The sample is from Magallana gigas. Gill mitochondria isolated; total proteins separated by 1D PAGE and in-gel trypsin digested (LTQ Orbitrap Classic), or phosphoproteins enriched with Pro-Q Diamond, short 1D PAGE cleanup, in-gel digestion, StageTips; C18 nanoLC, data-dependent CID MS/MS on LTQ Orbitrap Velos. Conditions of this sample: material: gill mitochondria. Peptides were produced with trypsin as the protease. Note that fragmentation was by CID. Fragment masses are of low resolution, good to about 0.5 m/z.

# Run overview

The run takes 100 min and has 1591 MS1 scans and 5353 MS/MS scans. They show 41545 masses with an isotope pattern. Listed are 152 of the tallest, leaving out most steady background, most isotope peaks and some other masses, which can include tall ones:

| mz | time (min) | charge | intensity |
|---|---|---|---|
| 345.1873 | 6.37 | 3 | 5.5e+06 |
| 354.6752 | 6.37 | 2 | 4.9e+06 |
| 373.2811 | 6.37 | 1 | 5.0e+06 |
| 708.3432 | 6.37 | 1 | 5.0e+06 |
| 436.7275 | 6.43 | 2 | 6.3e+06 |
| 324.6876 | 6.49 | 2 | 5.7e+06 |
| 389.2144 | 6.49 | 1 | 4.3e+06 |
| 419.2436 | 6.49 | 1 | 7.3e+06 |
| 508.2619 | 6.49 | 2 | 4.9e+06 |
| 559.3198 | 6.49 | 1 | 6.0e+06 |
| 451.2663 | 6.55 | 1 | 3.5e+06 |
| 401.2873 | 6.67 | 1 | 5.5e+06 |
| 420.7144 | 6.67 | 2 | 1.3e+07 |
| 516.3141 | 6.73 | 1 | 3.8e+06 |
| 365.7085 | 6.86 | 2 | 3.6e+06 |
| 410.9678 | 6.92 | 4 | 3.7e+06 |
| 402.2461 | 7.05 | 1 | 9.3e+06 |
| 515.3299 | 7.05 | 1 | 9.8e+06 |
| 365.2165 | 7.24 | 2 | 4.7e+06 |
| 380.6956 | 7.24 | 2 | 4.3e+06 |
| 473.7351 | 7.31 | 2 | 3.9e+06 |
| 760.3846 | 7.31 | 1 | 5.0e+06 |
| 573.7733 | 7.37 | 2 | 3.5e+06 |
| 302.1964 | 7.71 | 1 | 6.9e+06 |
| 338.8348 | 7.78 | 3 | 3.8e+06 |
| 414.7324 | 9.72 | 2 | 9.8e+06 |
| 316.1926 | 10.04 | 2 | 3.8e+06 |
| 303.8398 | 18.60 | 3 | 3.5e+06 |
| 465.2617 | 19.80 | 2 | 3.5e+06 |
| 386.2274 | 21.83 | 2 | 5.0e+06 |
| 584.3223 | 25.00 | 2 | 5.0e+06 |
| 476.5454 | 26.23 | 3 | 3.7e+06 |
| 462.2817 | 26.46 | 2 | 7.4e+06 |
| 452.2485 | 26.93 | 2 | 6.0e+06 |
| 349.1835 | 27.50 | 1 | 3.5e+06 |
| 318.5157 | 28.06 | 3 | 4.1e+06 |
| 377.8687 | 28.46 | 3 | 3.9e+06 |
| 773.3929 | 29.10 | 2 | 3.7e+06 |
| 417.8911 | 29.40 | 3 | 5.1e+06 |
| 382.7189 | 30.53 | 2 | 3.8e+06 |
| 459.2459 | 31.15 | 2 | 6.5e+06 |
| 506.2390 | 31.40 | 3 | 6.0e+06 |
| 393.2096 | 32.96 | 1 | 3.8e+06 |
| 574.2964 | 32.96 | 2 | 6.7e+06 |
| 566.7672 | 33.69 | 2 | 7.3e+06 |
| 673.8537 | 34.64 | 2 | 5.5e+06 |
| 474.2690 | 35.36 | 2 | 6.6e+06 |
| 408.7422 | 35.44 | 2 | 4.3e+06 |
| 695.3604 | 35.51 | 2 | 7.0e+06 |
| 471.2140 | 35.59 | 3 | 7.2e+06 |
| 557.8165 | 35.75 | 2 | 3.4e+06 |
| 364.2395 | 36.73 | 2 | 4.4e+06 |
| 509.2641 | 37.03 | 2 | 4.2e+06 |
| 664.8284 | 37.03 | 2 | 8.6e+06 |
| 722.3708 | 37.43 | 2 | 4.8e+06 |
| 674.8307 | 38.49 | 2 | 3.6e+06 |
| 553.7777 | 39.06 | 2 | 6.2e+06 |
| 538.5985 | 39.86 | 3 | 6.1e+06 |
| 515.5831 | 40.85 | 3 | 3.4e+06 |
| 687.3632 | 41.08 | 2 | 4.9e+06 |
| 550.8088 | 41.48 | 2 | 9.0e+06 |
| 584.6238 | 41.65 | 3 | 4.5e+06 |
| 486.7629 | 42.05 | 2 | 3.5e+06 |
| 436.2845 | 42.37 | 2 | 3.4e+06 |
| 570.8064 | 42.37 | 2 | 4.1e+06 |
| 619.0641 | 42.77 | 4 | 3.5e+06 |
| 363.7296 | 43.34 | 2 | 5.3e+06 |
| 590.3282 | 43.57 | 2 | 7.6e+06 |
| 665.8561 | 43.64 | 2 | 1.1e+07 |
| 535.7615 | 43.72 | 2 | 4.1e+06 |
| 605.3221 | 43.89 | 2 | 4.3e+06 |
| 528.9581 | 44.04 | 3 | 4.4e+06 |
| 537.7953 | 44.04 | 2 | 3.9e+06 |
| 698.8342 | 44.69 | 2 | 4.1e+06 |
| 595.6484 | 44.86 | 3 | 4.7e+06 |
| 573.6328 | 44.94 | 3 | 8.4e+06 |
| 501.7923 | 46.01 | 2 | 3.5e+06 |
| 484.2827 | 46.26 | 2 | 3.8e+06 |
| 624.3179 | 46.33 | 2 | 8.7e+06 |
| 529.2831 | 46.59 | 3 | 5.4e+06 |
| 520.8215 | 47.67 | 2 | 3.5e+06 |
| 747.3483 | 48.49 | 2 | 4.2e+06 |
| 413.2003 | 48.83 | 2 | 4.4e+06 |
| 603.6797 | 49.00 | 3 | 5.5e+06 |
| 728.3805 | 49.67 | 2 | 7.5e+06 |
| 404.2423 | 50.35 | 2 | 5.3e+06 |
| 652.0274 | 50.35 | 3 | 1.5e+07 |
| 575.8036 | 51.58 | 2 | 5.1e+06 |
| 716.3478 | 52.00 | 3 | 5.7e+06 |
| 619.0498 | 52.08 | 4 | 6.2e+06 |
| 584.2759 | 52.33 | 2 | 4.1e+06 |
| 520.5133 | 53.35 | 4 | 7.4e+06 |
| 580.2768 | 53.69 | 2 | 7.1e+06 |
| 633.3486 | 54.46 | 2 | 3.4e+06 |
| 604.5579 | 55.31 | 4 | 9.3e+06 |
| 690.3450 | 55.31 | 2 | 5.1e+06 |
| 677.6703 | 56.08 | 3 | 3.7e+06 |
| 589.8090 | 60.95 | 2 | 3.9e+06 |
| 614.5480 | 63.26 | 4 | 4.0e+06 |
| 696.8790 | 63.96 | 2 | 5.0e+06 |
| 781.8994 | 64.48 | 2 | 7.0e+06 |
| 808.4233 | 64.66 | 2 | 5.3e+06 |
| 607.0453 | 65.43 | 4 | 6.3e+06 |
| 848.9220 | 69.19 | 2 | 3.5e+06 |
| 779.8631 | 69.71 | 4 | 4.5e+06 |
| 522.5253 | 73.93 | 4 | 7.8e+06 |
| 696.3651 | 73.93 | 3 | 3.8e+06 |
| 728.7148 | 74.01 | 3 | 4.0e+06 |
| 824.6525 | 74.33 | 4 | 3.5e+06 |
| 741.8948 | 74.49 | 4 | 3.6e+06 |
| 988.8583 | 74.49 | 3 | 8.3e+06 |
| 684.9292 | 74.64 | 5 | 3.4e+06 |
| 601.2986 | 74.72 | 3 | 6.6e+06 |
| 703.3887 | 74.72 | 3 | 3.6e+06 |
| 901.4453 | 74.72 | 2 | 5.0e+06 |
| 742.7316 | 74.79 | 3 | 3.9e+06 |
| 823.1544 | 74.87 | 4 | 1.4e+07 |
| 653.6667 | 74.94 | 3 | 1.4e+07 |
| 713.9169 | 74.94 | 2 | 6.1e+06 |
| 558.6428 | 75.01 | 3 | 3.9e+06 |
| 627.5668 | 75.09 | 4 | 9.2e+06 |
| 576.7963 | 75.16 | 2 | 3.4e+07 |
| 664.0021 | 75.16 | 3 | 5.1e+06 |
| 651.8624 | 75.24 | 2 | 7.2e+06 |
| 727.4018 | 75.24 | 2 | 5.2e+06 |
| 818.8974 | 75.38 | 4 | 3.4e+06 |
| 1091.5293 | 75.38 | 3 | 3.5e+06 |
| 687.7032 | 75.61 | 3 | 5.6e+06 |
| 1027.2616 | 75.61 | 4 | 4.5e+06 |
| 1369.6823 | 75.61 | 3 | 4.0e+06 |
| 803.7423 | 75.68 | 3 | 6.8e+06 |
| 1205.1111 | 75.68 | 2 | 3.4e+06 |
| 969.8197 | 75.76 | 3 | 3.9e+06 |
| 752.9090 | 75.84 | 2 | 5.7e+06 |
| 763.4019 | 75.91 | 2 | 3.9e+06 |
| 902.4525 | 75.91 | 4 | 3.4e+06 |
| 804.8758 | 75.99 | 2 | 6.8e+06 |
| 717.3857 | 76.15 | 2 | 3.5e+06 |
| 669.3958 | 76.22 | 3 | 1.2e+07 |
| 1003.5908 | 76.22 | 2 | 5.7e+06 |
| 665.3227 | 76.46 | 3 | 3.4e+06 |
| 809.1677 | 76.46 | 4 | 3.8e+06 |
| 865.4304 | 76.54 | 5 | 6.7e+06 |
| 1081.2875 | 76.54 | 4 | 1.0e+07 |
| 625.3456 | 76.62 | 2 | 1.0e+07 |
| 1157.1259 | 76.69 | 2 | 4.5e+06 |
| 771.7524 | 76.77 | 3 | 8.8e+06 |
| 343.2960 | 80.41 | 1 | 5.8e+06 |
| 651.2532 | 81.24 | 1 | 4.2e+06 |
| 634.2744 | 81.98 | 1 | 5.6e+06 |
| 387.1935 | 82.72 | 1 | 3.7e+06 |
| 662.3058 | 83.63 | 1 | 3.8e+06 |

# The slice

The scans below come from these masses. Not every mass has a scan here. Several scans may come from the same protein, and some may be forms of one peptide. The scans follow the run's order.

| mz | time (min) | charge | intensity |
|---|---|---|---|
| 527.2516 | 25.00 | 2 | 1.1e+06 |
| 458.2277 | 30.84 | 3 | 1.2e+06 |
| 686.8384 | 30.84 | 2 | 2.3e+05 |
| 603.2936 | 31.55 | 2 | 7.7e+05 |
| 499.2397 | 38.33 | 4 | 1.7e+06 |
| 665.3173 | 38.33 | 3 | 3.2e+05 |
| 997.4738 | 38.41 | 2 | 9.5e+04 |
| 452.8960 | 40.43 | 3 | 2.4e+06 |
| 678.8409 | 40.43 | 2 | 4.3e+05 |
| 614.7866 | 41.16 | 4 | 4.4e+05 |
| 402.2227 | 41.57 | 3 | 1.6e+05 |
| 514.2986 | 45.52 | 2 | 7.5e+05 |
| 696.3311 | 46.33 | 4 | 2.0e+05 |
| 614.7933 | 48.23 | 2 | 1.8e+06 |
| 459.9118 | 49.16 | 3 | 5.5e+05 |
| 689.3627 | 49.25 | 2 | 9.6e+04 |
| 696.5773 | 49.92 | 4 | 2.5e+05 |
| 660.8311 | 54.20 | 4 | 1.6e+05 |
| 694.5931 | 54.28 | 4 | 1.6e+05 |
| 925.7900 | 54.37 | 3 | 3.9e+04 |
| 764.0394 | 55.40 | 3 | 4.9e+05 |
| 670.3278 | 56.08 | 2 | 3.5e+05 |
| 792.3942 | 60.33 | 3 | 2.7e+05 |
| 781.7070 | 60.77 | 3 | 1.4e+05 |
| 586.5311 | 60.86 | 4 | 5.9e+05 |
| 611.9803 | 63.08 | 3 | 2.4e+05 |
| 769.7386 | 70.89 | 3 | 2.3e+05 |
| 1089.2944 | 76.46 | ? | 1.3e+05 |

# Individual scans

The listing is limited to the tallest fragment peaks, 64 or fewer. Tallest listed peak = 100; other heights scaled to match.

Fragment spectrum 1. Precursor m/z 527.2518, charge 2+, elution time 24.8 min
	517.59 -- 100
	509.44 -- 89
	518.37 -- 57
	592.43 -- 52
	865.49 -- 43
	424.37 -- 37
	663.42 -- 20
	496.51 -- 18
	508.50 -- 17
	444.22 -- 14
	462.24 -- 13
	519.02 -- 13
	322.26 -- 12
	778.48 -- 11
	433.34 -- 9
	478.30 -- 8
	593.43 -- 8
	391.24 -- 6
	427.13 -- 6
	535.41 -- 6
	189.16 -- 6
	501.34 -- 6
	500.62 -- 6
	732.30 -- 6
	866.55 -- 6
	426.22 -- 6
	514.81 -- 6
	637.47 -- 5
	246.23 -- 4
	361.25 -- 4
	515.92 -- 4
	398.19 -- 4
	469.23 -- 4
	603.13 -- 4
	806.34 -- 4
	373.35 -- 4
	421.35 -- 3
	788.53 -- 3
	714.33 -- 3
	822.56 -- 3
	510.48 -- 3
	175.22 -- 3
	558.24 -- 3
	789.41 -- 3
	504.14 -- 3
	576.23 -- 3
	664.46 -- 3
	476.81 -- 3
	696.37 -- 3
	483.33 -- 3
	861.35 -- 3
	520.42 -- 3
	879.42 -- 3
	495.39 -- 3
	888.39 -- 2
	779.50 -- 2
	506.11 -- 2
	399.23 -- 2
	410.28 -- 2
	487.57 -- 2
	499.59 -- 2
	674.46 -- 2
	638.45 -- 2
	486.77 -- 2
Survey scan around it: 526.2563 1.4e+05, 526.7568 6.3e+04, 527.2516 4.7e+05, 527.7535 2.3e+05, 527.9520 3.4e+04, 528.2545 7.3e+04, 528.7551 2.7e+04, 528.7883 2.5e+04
Match: TSSDAGGGVFR
Estimated confidence: near certain, 99%
Lower-ranked matches: nothing close
Fragment annotation:
175.22 y1
322.26 y2
421.35 y3
478.30 y4
535.41 y5
592.43 y6
663.42 y7
778.48 y8
865.49 y9
433.34 y9++
189.16 b2
391.24 b4
462.24 b5
576.23 b7
732.30 b9
879.42 b10
424.37 y9-H2O++
444.22 b5-H2O
501.34 b6-H2O
558.24 b7-H2O
714.33 b9-H2O
861.35 b10-H2O
593.43 y6 isotope
664.46 y7 isotope
779.50 y8 isotope
866.55 y9 isotope

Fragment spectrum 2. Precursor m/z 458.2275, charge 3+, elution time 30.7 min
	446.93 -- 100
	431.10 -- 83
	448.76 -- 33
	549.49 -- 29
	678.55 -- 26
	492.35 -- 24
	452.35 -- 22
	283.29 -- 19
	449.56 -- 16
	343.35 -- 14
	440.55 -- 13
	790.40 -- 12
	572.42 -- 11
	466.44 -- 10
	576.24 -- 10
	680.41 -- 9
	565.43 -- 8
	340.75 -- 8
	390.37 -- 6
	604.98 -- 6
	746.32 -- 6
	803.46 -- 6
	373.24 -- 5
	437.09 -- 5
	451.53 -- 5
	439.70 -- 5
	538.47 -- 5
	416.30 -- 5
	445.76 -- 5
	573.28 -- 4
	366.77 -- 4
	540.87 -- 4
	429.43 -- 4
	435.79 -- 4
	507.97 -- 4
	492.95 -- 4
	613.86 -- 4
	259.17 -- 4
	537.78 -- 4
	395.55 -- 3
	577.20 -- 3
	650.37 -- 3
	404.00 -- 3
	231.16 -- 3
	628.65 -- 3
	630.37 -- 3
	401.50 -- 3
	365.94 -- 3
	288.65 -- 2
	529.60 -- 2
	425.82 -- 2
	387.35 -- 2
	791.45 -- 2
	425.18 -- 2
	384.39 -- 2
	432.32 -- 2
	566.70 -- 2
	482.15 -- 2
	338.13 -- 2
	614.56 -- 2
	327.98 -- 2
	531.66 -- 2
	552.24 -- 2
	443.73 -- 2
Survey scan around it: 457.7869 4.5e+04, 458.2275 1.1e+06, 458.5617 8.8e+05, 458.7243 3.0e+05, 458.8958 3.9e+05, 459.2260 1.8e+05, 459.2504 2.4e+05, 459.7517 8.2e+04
Match: QFNGM(ox)VDVYRK
Estimated confidence: near certain, 99%
Lower-ranked matches: nothing close
Fragment annotation:
466.44 y3
565.43 y4
283.29 y4++
680.41 y5
492.35 y8++
549.49 y9++
576.24 b5-H2O
790.40 b7-H2O
452.35 precursor-H2O+++
577.20 b5-H2O isotope
791.45 b7-H2O isotope

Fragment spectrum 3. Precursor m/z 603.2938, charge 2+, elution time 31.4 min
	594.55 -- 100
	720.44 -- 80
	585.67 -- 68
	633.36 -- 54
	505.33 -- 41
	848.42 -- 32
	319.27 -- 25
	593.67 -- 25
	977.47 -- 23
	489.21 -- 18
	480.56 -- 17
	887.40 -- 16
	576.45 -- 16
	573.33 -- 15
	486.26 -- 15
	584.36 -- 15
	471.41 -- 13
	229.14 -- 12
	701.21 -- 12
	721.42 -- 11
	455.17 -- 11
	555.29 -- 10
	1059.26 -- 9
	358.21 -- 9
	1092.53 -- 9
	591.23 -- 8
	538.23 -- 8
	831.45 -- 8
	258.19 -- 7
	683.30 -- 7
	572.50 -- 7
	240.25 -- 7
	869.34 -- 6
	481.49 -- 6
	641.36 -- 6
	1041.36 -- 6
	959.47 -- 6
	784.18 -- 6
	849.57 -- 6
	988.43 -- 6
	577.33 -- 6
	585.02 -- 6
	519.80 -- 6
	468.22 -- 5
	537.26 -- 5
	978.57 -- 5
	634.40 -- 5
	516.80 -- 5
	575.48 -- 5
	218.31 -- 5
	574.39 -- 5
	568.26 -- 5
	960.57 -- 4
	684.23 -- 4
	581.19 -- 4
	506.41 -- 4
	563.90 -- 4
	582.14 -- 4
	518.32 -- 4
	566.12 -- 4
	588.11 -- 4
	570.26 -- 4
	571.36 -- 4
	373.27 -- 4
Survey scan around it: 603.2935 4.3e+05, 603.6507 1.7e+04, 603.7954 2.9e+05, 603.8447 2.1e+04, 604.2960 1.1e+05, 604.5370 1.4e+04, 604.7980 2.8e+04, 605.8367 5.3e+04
Match: LDEQSGAWTAK
Estimated confidence: near certain, 99%
Lower-ranked matches: nothing close
Fragment annotation:
218.31 y2
319.27 y3
505.33 y4
576.45 y5
633.36 y6
720.44 y7
848.42 y8
977.47 y9
489.21 y9++
1092.53 y10
229.14 b2
358.21 b3
486.26 b4
573.33 b5
701.21 b7
887.40 b8
988.43 b9
831.45 y8-NH3
959.47 y9-H2O
468.22 b4-H2O
555.29 b5-H2O
683.30 b7-H2O
869.34 b8-H2O
594.55 precursor-H2O++
506.41 y4 isotope
574.39 b5 isotope
577.33 y5 isotope
634.40 y6 isotope
721.42 y7 isotope
849.57 y8 isotope
978.57 y9 isotope

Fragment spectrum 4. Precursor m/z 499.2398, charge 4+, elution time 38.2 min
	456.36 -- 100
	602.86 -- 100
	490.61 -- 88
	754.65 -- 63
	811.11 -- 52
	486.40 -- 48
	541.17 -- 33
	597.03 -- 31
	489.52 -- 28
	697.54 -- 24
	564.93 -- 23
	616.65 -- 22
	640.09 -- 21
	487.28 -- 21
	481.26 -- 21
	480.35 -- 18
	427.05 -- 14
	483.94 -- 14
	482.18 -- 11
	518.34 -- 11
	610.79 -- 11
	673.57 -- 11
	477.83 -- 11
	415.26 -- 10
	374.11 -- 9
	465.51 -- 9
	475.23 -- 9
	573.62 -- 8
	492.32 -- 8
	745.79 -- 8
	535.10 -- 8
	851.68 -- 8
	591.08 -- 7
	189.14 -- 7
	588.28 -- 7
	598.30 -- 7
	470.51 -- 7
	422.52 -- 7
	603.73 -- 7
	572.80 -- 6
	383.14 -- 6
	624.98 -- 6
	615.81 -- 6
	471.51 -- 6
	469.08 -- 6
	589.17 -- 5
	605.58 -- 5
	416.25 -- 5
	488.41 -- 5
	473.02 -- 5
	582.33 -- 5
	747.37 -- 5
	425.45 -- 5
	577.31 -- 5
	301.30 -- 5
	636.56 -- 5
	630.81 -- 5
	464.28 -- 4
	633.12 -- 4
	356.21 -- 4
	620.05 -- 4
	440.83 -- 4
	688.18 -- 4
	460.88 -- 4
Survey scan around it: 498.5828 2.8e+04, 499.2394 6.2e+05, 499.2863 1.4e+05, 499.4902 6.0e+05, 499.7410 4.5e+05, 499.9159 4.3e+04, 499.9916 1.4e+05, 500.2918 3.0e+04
Match: STNALNDDQWHTVHVEK
Estimated confidence: near certain, 99%
Lower-ranked matches: nothing close
Fragment annotation:
518.34 y8++
582.33 y9++
640.09 y10++
427.05 y10+++
697.54 y11++
465.51 y11+++
754.65 y12++
811.11 y13++
541.17 y13+++
602.86 y15+++
189.14 b2
374.11 b4
480.35 b9++
616.65 b16+++

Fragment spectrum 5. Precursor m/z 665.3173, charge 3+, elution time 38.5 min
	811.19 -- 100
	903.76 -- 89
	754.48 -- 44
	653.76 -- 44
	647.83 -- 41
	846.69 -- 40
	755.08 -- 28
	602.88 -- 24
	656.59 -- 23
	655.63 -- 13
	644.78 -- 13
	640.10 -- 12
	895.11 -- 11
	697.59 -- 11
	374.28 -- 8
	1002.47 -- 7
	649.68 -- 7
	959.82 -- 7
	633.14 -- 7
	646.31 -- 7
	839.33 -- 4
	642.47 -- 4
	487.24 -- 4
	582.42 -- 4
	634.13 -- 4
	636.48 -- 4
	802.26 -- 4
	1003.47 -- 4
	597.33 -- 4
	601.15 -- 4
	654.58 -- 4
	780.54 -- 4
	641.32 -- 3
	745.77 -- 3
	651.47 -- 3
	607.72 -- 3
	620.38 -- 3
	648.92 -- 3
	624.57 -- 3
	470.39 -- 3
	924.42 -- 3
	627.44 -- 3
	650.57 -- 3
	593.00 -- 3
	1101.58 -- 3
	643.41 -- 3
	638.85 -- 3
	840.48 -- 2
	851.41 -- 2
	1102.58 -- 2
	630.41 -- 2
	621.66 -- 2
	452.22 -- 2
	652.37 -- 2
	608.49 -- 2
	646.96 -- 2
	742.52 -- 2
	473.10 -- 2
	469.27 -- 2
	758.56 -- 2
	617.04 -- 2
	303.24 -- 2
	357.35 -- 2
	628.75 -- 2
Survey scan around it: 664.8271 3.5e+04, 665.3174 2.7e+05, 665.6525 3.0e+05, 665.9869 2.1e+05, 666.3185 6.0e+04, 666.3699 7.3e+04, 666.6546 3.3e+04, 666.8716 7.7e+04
The same neutral mass as scan 4, in a different charge state and at about the same time. The peaks in common include that scan's b4, y9++, y10++, y11++, y12++, y13++ and y15+++.
Match: STNALNDDQWHTVHVEK
Estimated confidence: near certain, 99%
Lower-ranked matches: nothing close
Fragment annotation:
582.42 y9++
640.10 y10++
697.59 y11++
754.48 y12++
811.19 y13++
846.69 y14++
903.76 y15++
602.88 y15+++
303.24 b3
374.28 b4
487.24 b5

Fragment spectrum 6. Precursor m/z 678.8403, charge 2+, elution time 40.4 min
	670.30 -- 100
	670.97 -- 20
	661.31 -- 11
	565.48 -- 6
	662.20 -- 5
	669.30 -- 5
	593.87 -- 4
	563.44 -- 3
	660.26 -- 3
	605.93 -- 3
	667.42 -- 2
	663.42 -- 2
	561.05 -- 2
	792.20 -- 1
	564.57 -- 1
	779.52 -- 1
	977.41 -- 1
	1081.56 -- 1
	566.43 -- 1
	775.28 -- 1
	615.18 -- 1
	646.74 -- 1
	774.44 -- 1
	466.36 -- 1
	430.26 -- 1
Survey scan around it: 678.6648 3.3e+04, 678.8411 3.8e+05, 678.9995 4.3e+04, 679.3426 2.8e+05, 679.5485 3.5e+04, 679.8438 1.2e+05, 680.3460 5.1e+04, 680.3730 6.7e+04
Match: QFNGMVDVYRK
Estimated confidence: near certain, 99%
Lower-ranked matches: nothing close
Fragment annotation:
466.36 y3
565.48 y4
660.26 b6-NH3
670.30 precursor-H2O++
566.43 y4 isotope

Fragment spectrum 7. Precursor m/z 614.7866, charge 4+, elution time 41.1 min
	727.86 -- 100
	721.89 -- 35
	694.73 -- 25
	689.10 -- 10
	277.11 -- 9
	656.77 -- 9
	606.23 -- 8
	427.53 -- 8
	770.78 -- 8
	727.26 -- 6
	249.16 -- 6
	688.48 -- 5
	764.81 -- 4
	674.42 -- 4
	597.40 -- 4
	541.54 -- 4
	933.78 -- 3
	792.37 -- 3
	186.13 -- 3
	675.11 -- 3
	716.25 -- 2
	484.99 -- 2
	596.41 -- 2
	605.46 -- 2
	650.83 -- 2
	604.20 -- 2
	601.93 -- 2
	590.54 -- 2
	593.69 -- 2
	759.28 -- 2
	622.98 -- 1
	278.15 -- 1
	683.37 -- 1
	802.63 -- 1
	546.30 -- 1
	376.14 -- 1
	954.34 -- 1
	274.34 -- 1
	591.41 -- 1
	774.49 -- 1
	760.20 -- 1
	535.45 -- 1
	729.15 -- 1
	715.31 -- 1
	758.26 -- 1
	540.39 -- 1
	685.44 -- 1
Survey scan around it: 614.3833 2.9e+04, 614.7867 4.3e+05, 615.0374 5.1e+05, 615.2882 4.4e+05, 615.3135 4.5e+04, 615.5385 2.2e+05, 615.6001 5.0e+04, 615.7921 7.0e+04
Match: FEVNTPNHGIDYTN(deam)GQQHEVR
Estimated confidence: likely, 80%
Lower-ranked matches: nothing close
Fragment annotation:
427.53 y7++
484.99 y8++
674.42 y11++
933.78 y16++
656.77 y17+++
277.11 b2
688.48 b6
249.16 a2
694.73 b12++ or y18+++

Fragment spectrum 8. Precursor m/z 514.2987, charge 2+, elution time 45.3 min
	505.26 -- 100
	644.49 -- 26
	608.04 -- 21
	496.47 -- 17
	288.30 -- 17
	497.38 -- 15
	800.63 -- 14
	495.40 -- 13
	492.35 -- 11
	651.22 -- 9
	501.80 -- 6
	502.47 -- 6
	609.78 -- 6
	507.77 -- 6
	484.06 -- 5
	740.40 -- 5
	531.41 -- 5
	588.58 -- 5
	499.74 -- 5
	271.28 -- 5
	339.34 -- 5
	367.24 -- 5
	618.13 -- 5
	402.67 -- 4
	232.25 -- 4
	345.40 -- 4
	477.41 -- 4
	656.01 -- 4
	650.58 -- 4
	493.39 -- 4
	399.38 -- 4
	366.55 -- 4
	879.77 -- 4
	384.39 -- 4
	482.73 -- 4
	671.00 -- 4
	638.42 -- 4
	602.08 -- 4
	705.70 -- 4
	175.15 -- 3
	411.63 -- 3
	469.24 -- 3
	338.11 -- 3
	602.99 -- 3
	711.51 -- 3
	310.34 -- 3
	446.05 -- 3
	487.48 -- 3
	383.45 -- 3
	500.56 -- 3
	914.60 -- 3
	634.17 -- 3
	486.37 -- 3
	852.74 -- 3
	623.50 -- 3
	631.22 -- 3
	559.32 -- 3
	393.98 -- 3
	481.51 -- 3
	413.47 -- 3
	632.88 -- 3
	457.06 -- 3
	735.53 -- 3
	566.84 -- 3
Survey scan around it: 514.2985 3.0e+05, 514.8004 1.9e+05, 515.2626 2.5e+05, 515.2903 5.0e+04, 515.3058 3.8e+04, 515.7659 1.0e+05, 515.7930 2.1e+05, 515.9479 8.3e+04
Match: INGVLQDLR
Estimated confidence: near certain, 98%
Lower-ranked matches: nothing close
Fragment annotation:
175.15 y1
288.30 y2
531.41 y4
644.49 y5
800.63 y7
914.60 y8
384.39 b4
740.40 b7
271.28 y2-NH3
367.24 b4-NH3
505.26 precursor-H2O++

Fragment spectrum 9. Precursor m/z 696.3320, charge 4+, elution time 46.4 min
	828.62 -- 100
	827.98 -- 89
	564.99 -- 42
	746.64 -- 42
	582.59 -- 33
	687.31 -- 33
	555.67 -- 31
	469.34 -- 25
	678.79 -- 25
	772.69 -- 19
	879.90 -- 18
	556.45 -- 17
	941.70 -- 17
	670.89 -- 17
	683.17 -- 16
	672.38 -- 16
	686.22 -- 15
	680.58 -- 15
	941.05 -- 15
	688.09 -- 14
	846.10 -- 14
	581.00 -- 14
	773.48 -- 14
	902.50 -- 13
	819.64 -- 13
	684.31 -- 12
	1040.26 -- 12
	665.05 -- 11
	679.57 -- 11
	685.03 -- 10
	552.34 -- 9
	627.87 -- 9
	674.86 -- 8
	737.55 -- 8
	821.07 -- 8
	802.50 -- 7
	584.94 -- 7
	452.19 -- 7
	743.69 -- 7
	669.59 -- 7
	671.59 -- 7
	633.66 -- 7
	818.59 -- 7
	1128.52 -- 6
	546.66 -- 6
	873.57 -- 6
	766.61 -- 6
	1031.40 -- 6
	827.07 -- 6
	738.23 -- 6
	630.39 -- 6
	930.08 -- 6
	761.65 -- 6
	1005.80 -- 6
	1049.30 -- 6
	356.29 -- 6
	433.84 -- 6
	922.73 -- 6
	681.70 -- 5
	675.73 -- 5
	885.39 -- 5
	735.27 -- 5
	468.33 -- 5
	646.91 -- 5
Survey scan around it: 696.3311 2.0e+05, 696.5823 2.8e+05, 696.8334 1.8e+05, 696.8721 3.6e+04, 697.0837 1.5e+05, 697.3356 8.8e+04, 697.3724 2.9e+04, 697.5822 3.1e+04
Match: TGENGKVVHIQVDNYPEESMSYGTK
Estimated confidence: near certain, 99%
Lower-ranked matches: nothing close
Fragment annotation:
468.33 y4
555.67 y5
902.50 y8
1031.40 y9
1128.52 y10
564.99 y10++
582.59 b11++
746.64 b14++
827.98 b15++
941.05 b17++
627.87 b17+++
1005.80 b18++
670.89 b18+++
772.69 b21+++
846.10 b23+++
680.58 b13-H2O++
686.22 y6 or b7
1040.26 b19-H2O++ or y18-H2O++

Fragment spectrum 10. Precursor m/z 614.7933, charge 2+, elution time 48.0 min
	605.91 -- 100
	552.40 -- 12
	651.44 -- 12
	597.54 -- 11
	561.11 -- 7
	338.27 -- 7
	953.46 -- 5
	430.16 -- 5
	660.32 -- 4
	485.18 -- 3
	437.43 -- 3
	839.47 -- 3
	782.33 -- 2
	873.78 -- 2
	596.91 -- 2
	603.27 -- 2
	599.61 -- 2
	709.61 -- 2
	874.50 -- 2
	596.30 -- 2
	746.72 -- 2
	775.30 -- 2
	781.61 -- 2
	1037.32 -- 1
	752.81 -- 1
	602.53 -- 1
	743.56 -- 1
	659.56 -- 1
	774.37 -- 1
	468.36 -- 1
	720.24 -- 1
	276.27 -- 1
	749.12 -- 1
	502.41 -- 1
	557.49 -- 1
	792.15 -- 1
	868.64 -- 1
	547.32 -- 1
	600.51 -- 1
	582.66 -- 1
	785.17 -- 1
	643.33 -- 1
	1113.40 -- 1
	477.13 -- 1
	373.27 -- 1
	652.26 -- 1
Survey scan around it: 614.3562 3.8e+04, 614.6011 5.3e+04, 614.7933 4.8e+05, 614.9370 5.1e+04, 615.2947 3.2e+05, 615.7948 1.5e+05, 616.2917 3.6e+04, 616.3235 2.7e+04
Match: QFNGMVDVYR
Estimated confidence: near certain, 99%
Lower-ranked matches: nothing close
Fragment annotation:
338.27 y2
437.43 y3
552.40 y4
651.44 y5
782.33 y6
839.47 y7
953.46 y8
430.16 b4-NH3
660.32 b6-NH3
605.91 precursor-H2O++
652.26 y5 isotope

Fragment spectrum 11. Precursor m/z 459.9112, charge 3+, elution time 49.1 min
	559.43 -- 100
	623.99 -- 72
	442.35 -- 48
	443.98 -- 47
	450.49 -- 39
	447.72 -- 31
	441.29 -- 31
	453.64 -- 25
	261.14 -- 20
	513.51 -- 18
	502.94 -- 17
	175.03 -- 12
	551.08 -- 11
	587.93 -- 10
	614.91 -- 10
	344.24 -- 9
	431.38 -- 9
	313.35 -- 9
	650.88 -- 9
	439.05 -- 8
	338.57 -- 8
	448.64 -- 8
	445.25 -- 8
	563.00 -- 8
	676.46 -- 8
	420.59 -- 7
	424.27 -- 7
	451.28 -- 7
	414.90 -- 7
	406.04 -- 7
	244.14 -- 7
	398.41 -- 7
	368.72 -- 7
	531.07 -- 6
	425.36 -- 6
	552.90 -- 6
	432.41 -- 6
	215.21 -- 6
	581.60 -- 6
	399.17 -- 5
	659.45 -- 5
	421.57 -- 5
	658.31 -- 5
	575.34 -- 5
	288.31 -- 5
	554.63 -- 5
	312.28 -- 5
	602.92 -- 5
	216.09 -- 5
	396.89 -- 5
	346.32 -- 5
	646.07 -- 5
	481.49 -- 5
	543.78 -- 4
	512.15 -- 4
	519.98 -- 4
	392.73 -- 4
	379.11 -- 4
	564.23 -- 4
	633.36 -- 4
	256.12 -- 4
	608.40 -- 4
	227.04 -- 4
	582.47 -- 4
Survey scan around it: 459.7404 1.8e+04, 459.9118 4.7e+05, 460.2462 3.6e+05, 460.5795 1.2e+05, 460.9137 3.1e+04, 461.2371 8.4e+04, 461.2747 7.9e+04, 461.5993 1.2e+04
Match: MEIDNVYPLKR
Estimated confidence: near certain, 98%
Lower-ranked matches: nothing close
Fragment annotation:
175.03 y1
513.51 y4
676.46 y5
338.57 y5++
445.25 y7++
502.94 y8++
559.43 y9++
623.99 y10++
261.14 b2
614.91 y10-H2O++

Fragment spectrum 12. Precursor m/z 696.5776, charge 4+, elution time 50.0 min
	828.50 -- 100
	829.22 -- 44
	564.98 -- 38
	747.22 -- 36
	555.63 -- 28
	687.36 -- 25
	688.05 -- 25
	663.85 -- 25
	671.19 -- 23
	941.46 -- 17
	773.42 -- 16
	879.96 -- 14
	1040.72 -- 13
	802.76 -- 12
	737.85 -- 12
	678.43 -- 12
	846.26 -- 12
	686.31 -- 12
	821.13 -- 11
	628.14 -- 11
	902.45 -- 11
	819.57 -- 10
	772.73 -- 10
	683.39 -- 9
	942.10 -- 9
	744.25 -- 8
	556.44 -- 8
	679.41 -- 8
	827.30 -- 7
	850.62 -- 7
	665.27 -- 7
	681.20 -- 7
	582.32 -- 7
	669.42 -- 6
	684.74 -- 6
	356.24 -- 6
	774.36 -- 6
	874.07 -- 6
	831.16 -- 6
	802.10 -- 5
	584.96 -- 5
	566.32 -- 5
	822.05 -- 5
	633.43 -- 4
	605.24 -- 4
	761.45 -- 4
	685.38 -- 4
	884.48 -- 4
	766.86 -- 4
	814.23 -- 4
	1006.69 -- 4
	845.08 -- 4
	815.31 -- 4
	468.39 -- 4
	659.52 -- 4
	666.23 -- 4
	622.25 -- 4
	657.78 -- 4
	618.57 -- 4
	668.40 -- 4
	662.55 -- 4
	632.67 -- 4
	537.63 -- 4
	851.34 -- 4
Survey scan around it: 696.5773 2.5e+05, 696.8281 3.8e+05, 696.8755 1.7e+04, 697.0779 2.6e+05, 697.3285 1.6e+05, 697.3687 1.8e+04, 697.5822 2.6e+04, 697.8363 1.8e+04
Relative to scan 9, this peptide measures about 0.98 Da heavier. Shared peaks include that scan's b17++, b17+++, b18+++, b21+++, b23+++, y4, y8 and y10++.
Match: TGEN(deam)GKVVHIQVDNYPEESMSYGTK
Estimated confidence: likely, 70%
Lower-ranked matches: TGENGKVVHIQVDN(deam)YPEESMSYGTK, long shot, 15%
Too few site-determining ions to place the modification firmly.
Fragment annotation, taking the likeliest candidate:
468.39 y4
686.31 y6
773.42 y7
902.45 y8
564.98 y10++
687.36 b7
747.22 b14++
828.50 b15++
941.46 b17++
628.14 b17+++
671.19 b18+++
772.73 b21+++
846.26 b23+++
879.96 b24+++
668.40 y6-H2O
884.48 y8-H2O
819.57 b15-H2O++
1040.72 b19-H2O++ or y18-NH3++
774.36 y7 isotope

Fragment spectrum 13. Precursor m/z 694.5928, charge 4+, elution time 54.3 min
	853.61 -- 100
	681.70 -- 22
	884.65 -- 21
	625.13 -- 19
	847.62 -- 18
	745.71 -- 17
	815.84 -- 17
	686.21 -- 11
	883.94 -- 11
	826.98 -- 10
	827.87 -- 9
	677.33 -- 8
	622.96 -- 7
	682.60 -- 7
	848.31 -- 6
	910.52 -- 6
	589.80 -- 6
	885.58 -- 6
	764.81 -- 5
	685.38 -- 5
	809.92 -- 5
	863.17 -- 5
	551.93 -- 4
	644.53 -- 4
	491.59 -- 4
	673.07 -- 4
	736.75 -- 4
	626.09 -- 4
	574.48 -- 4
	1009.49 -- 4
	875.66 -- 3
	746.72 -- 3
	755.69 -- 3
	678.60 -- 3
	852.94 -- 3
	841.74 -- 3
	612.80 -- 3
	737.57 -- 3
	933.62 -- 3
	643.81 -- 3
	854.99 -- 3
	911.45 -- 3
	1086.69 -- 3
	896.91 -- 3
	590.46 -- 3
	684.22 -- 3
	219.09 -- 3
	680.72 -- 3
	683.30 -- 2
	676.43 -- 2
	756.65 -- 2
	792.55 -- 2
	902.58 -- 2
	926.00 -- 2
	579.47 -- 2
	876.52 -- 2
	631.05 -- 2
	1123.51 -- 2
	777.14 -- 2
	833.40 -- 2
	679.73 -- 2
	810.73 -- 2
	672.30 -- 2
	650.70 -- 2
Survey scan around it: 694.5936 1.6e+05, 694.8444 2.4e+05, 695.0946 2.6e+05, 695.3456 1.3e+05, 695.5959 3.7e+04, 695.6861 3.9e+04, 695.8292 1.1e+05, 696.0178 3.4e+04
Match: AFLDKDGYVNYQLTDQSGQKIEDK
Estimated confidence: near certain, 99%
Lower-ranked matches: nothing close
Fragment annotation:
625.13 y11++
681.70 y12++
745.71 y13++
826.98 y14++
883.94 y15++
933.62 y16++
677.33 y17+++
815.84 y21+++
219.09 b2
910.52 b8
1009.49 b9
1123.51 b10
911.45 b8 isotope

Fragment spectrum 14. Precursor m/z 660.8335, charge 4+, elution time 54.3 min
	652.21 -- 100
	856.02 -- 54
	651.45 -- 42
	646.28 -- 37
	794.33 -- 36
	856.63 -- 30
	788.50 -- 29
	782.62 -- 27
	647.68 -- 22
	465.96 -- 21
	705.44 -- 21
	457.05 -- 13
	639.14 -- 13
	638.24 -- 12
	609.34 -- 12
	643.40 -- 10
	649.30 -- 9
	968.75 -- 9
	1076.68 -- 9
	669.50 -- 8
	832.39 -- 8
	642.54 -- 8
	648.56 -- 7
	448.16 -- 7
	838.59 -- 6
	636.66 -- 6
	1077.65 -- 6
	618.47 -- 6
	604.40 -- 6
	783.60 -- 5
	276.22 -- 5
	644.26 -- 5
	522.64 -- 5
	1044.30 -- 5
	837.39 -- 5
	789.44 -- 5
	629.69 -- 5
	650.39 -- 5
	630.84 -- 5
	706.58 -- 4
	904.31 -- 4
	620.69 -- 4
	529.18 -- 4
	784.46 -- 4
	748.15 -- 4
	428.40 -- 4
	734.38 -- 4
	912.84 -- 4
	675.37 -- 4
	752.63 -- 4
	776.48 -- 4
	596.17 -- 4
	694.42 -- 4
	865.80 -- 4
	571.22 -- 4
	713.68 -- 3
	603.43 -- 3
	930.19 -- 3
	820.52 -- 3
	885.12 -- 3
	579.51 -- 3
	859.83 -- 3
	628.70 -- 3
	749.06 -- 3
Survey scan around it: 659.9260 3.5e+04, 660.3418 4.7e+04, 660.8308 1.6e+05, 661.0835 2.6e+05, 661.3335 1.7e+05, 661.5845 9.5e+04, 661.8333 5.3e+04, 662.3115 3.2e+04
Match: not identified

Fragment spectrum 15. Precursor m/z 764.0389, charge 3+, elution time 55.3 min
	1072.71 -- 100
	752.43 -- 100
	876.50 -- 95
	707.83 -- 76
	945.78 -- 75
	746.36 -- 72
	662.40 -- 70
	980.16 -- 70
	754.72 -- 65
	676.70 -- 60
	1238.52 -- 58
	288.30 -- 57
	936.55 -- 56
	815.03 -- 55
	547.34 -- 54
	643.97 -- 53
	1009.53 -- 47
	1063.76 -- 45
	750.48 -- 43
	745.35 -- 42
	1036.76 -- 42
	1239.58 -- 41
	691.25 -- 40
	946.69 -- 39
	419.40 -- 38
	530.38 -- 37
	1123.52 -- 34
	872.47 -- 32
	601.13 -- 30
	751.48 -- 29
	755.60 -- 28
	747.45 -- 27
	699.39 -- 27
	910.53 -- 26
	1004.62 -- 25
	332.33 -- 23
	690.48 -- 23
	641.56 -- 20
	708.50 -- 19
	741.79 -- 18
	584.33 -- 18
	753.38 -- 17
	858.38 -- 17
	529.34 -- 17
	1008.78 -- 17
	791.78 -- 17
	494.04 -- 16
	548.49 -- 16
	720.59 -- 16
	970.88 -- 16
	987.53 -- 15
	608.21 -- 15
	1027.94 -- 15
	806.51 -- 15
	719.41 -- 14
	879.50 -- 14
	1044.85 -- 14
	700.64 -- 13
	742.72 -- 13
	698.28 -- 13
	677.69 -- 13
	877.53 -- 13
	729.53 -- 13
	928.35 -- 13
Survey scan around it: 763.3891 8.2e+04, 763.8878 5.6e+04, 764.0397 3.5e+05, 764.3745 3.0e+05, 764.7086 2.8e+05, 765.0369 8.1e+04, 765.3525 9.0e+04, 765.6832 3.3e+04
Compared with scan 13, the neutral mass is about 485.25 Da lighter. The peaks in common include scan 13's b8, b9 and b10. Moved by the same mass, divided by the ion's charge: that scan's y14++ to 584.33 (y10++ here), y15++ to 641.56 (y11++ here).
Match: AFLDKDGYVNYQLTDQSGQK
Estimated confidence: near certain, 99%
Lower-ranked matches: nothing close
Fragment annotation:
419.40 y4
547.34 y5
662.40 y6
876.50 y8
1004.62 y9
584.33 y10++
641.56 y11++
858.38 y15++
1036.76 y18++
288.30 b5++
690.48 b6
910.53 b8
1009.53 b9
1123.52 b10
643.97 b11++
707.83 b12++
815.03 b14++
872.47 b15++
936.55 b16++
1008.78 b18++
1072.71 b19++
529.34 y5-H2O
987.53 y9-NH3
719.41 a7
332.33 y3 or b3
980.16 y17++ or b17++
548.49 y5 isotope
877.53 y8 isotope

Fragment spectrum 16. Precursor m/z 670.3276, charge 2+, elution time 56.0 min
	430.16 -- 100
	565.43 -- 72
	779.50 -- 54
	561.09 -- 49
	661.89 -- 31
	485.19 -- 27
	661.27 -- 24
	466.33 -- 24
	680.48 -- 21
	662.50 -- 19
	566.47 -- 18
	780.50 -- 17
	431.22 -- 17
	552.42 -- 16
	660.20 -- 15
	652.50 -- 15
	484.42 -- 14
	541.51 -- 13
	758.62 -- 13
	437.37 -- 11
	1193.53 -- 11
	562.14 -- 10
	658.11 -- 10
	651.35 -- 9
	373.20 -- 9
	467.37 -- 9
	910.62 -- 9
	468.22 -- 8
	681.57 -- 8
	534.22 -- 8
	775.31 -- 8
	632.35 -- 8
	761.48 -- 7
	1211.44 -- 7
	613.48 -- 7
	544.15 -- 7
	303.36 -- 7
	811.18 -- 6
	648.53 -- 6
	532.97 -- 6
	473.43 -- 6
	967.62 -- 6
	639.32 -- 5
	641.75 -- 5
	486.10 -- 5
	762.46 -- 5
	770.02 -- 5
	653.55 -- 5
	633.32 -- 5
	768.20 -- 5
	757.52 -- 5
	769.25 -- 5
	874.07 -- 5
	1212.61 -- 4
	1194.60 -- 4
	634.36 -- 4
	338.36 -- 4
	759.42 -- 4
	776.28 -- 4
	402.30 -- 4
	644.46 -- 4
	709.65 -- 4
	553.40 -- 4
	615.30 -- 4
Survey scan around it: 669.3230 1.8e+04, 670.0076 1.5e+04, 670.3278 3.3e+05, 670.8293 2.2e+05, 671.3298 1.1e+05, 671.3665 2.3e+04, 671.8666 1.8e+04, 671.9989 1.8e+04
Relative to scan 2, this peptide measures about 33.02 Da lighter. Recurring here: that scan's y3, y4 and y5.
Match: (pyro)-QFNGMVDVYRK
Estimated confidence: near certain, 99%
Lower-ranked matches: nothing close
Fragment annotation:
303.36 y2
466.33 y3
565.43 y4
680.48 y5
779.50 y6
910.62 y7
967.62 y8
484.42 y8++
541.51 y9++
373.20 b3
430.16 b4
561.09 b5
660.20 b6
775.31 b7
1193.53 b10
761.48 y6-H2O
544.15 b5-NH3
402.30 a4
632.35 a6
661.27 precursor-H2O++
431.22 b4 isotope
467.37 y3 isotope
562.14 b5 isotope
566.47 y4 isotope
681.57 y5 isotope
776.28 b7 isotope
780.50 y6 isotope
1194.60 b10 isotope

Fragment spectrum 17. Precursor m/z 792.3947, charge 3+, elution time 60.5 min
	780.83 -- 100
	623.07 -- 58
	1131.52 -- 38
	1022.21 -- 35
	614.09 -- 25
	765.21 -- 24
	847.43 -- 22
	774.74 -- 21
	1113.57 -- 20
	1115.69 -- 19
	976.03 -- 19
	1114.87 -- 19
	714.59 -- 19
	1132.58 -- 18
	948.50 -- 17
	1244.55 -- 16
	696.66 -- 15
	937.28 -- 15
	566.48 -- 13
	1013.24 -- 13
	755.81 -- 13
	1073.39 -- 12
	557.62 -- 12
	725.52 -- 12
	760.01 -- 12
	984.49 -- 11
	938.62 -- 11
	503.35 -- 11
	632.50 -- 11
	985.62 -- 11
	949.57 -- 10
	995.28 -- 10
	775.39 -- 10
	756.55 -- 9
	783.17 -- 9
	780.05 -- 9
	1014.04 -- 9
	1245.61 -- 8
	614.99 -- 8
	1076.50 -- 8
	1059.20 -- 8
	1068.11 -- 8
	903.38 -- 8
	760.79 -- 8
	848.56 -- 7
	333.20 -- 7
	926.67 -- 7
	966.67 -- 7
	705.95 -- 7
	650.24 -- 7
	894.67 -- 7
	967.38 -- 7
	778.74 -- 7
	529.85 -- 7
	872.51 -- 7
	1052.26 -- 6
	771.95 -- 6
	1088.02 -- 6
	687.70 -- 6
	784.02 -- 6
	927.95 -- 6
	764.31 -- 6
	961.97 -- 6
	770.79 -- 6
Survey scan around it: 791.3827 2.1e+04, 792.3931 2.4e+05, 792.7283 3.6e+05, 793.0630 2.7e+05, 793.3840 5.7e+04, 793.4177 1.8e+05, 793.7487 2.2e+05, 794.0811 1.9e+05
Match: EAWLRVDNFPAQTSQEGIGEK
Estimated confidence: near certain, 99%
Lower-ranked matches: nothing close
Fragment annotation:
333.20 y3
503.35 y5
847.43 y8
948.50 y9
1076.50 y10
1244.55 y12
623.07 y12++
696.66 y13++
938.62 y17++
995.28 y18++
1088.02 y19++
984.49 b8
1131.52 b9
566.48 b9++
650.24 b11++
714.59 b12++
765.21 b13++
872.51 b15++
937.28 b16++
1022.21 b18++
529.85 y10-H2O++
967.38 b8-NH3
1113.57 b9-H2O
927.95 b16-H2O++
848.56 y8 isotope
949.57 y9 isotope
1132.58 b9 isotope
1245.61 y12 isotope

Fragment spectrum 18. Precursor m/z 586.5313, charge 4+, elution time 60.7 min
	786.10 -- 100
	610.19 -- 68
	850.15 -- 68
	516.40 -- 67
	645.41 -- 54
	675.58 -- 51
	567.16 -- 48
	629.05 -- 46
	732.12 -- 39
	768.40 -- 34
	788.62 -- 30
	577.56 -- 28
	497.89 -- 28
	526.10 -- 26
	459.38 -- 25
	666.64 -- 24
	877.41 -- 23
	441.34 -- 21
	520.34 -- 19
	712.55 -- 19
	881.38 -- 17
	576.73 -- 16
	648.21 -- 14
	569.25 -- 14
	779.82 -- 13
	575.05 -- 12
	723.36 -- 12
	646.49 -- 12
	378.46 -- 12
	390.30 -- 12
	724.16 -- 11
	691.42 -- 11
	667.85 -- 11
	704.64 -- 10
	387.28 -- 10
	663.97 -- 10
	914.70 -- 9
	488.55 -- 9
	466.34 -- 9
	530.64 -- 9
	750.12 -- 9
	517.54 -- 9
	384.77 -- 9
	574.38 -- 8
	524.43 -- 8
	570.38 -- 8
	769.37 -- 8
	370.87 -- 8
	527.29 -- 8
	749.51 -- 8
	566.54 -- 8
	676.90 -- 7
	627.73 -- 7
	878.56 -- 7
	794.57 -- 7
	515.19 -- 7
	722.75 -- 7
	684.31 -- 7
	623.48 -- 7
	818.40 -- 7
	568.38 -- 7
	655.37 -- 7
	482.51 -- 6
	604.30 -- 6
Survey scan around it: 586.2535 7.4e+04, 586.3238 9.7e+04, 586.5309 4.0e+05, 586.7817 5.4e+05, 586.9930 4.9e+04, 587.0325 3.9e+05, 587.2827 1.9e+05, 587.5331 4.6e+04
Match: THDEDGILLYHEFQEGGNIR
Estimated confidence: near certain, 99%
Lower-ranked matches: nothing close
Fragment annotation:
459.38 y4
516.40 y5
645.41 y6
387.28 y7++
675.58 y11++
732.12 y12++
788.62 y13++
655.37 b6
768.40 b7
384.77 b7++
881.38 b8
497.89 b9++
712.55 b12++
786.10 b13++
850.15 b14++
567.16 b14+++
914.70 b15++
610.19 b15+++
629.05 b16+++
441.34 y4-H2O or b8++
648.21 b11++ or b17+++
517.54 y5 isotope
646.49 y6 isotope
769.37 b7 isotope

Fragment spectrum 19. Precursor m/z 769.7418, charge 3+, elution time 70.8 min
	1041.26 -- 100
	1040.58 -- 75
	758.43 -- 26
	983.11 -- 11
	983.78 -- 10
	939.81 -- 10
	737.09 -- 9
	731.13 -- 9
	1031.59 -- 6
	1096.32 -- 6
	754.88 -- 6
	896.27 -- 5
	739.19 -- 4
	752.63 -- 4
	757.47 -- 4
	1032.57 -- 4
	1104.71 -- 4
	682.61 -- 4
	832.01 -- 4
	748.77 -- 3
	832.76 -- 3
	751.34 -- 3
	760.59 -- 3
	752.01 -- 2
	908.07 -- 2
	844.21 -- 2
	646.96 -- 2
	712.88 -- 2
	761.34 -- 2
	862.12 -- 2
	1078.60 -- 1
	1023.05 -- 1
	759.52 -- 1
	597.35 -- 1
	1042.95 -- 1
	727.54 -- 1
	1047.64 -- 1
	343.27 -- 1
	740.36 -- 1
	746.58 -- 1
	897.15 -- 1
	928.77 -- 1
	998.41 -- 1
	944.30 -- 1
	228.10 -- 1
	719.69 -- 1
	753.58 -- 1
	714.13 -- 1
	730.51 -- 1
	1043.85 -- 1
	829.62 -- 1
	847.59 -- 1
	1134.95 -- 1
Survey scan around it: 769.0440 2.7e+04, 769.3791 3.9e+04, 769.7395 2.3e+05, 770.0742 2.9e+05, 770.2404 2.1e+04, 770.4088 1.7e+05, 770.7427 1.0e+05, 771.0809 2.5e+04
Match: VQDSSQWLAVDLGREYVITK
Estimated confidence: near certain, 99%
Lower-ranked matches: nothing close
Fragment annotation:
752.01 y6
908.07 y7
682.61 y12++
739.19 y13++
832.01 y14++
896.27 y15++
939.81 y16++
983.11 y17++
1040.58 y18++
1104.71 y19++
737.09 y19+++
1096.32 b10-H2O

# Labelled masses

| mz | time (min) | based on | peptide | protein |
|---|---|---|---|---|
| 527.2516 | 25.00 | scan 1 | TSSDAGGGVFR | Neurexin-4 (K1Q109) |
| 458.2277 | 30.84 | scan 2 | QFNGM(ox)VDVYRK | ADP/ATP translocase (K1R0Y9) |
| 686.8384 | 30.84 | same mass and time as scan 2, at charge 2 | QFNGM(ox)VDVYRK | ADP/ATP translocase (K1R0Y9) |
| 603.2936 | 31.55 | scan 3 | LDEQSGAWTAK | Neurexin-4 (K1Q109) |
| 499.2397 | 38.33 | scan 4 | STNALNDDQWHTVHVEK | Neurexin-4 (K1Q109) |
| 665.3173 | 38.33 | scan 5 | STNALNDDQWHTVHVEK | Neurexin-4 (K1Q109) |
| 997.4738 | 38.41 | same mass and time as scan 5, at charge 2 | STNALNDDQWHTVHVEK | Neurexin-4 (K1Q109) |
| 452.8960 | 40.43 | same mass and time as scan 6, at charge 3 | QFNGMVDVYRK | ADP/ATP translocase (K1R0Y9) |
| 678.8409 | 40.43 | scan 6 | QFNGMVDVYRK | ADP/ATP translocase (K1R0Y9) |
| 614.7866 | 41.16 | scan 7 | FEVNTPNHGIDYTN(deam)GQQHEVR (uncertain) | Neurexin-4 (K1Q109), if the peptide is right |
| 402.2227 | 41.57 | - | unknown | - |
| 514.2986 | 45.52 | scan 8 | INGVLQDLR | Neurexin-4 (K1Q109) |
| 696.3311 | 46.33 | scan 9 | TGENGKVVHIQVDNYPEESMSYGTK | Neurexin-4 (K1Q109) |
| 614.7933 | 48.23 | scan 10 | QFNGMVDVYR | ADP/ATP translocase (K1R0Y9) |
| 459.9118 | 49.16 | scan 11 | MEIDNVYPLKR | Neurexin-4 (K1Q109) |
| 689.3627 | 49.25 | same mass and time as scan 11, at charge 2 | MEIDNVYPLKR | Neurexin-4 (K1Q109) |
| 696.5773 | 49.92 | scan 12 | TGEN(deam)GKVVHIQVDNYPEESMSYGTK (site uncertain) | Neurexin-4 (K1Q109) |
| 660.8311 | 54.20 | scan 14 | unknown | - |
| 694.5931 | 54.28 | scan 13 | AFLDKDGYVNYQLTDQSGQKIEDK | Neurexin-4 (K1Q109) |
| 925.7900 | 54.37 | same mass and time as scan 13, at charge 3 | AFLDKDGYVNYQLTDQSGQKIEDK | Neurexin-4 (K1Q109) |
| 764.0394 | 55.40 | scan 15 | AFLDKDGYVNYQLTDQSGQK | Neurexin-4 (K1Q109) |
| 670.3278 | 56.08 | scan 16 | (pyro)-QFNGMVDVYRK | ADP/ATP translocase (K1R0Y9) |
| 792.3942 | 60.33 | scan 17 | EAWLRVDNFPAQTSQEGIGEK | Neurexin-4 (K1Q109) |
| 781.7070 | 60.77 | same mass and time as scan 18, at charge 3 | THDEDGILLYHEFQEGGNIR | Neurexin-4 (K1Q109) |
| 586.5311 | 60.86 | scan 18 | THDEDGILLYHEFQEGGNIR | Neurexin-4 (K1Q109) |
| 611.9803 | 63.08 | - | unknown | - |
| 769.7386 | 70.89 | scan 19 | VQDSSQWLAVDLGREYVITK | Neurexin-4 (K1Q109) |
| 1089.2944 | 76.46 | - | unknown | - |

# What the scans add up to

- Scans 1, 3, 4, 5, 8, 9, 11, 12, 13, 15, 17, 18 and 19: 11 peptides of Neurexin-4 (CGI_10021955, K1Q109, Magallana gigas). These scans cover residues 91-121, 412-422, 429-472, 898-914, 918-938, 969-977, 1131-1155 and 1188-1198 of its 1441 residues. Scan 7 may belong here too.
- Scans 2, 6, 10 and 16: 2 peptides of ADP/ATP translocase (CGI_10025401, K1R0Y9, Magallana gigas). These scans cover residues 155-165 of its 306 residues.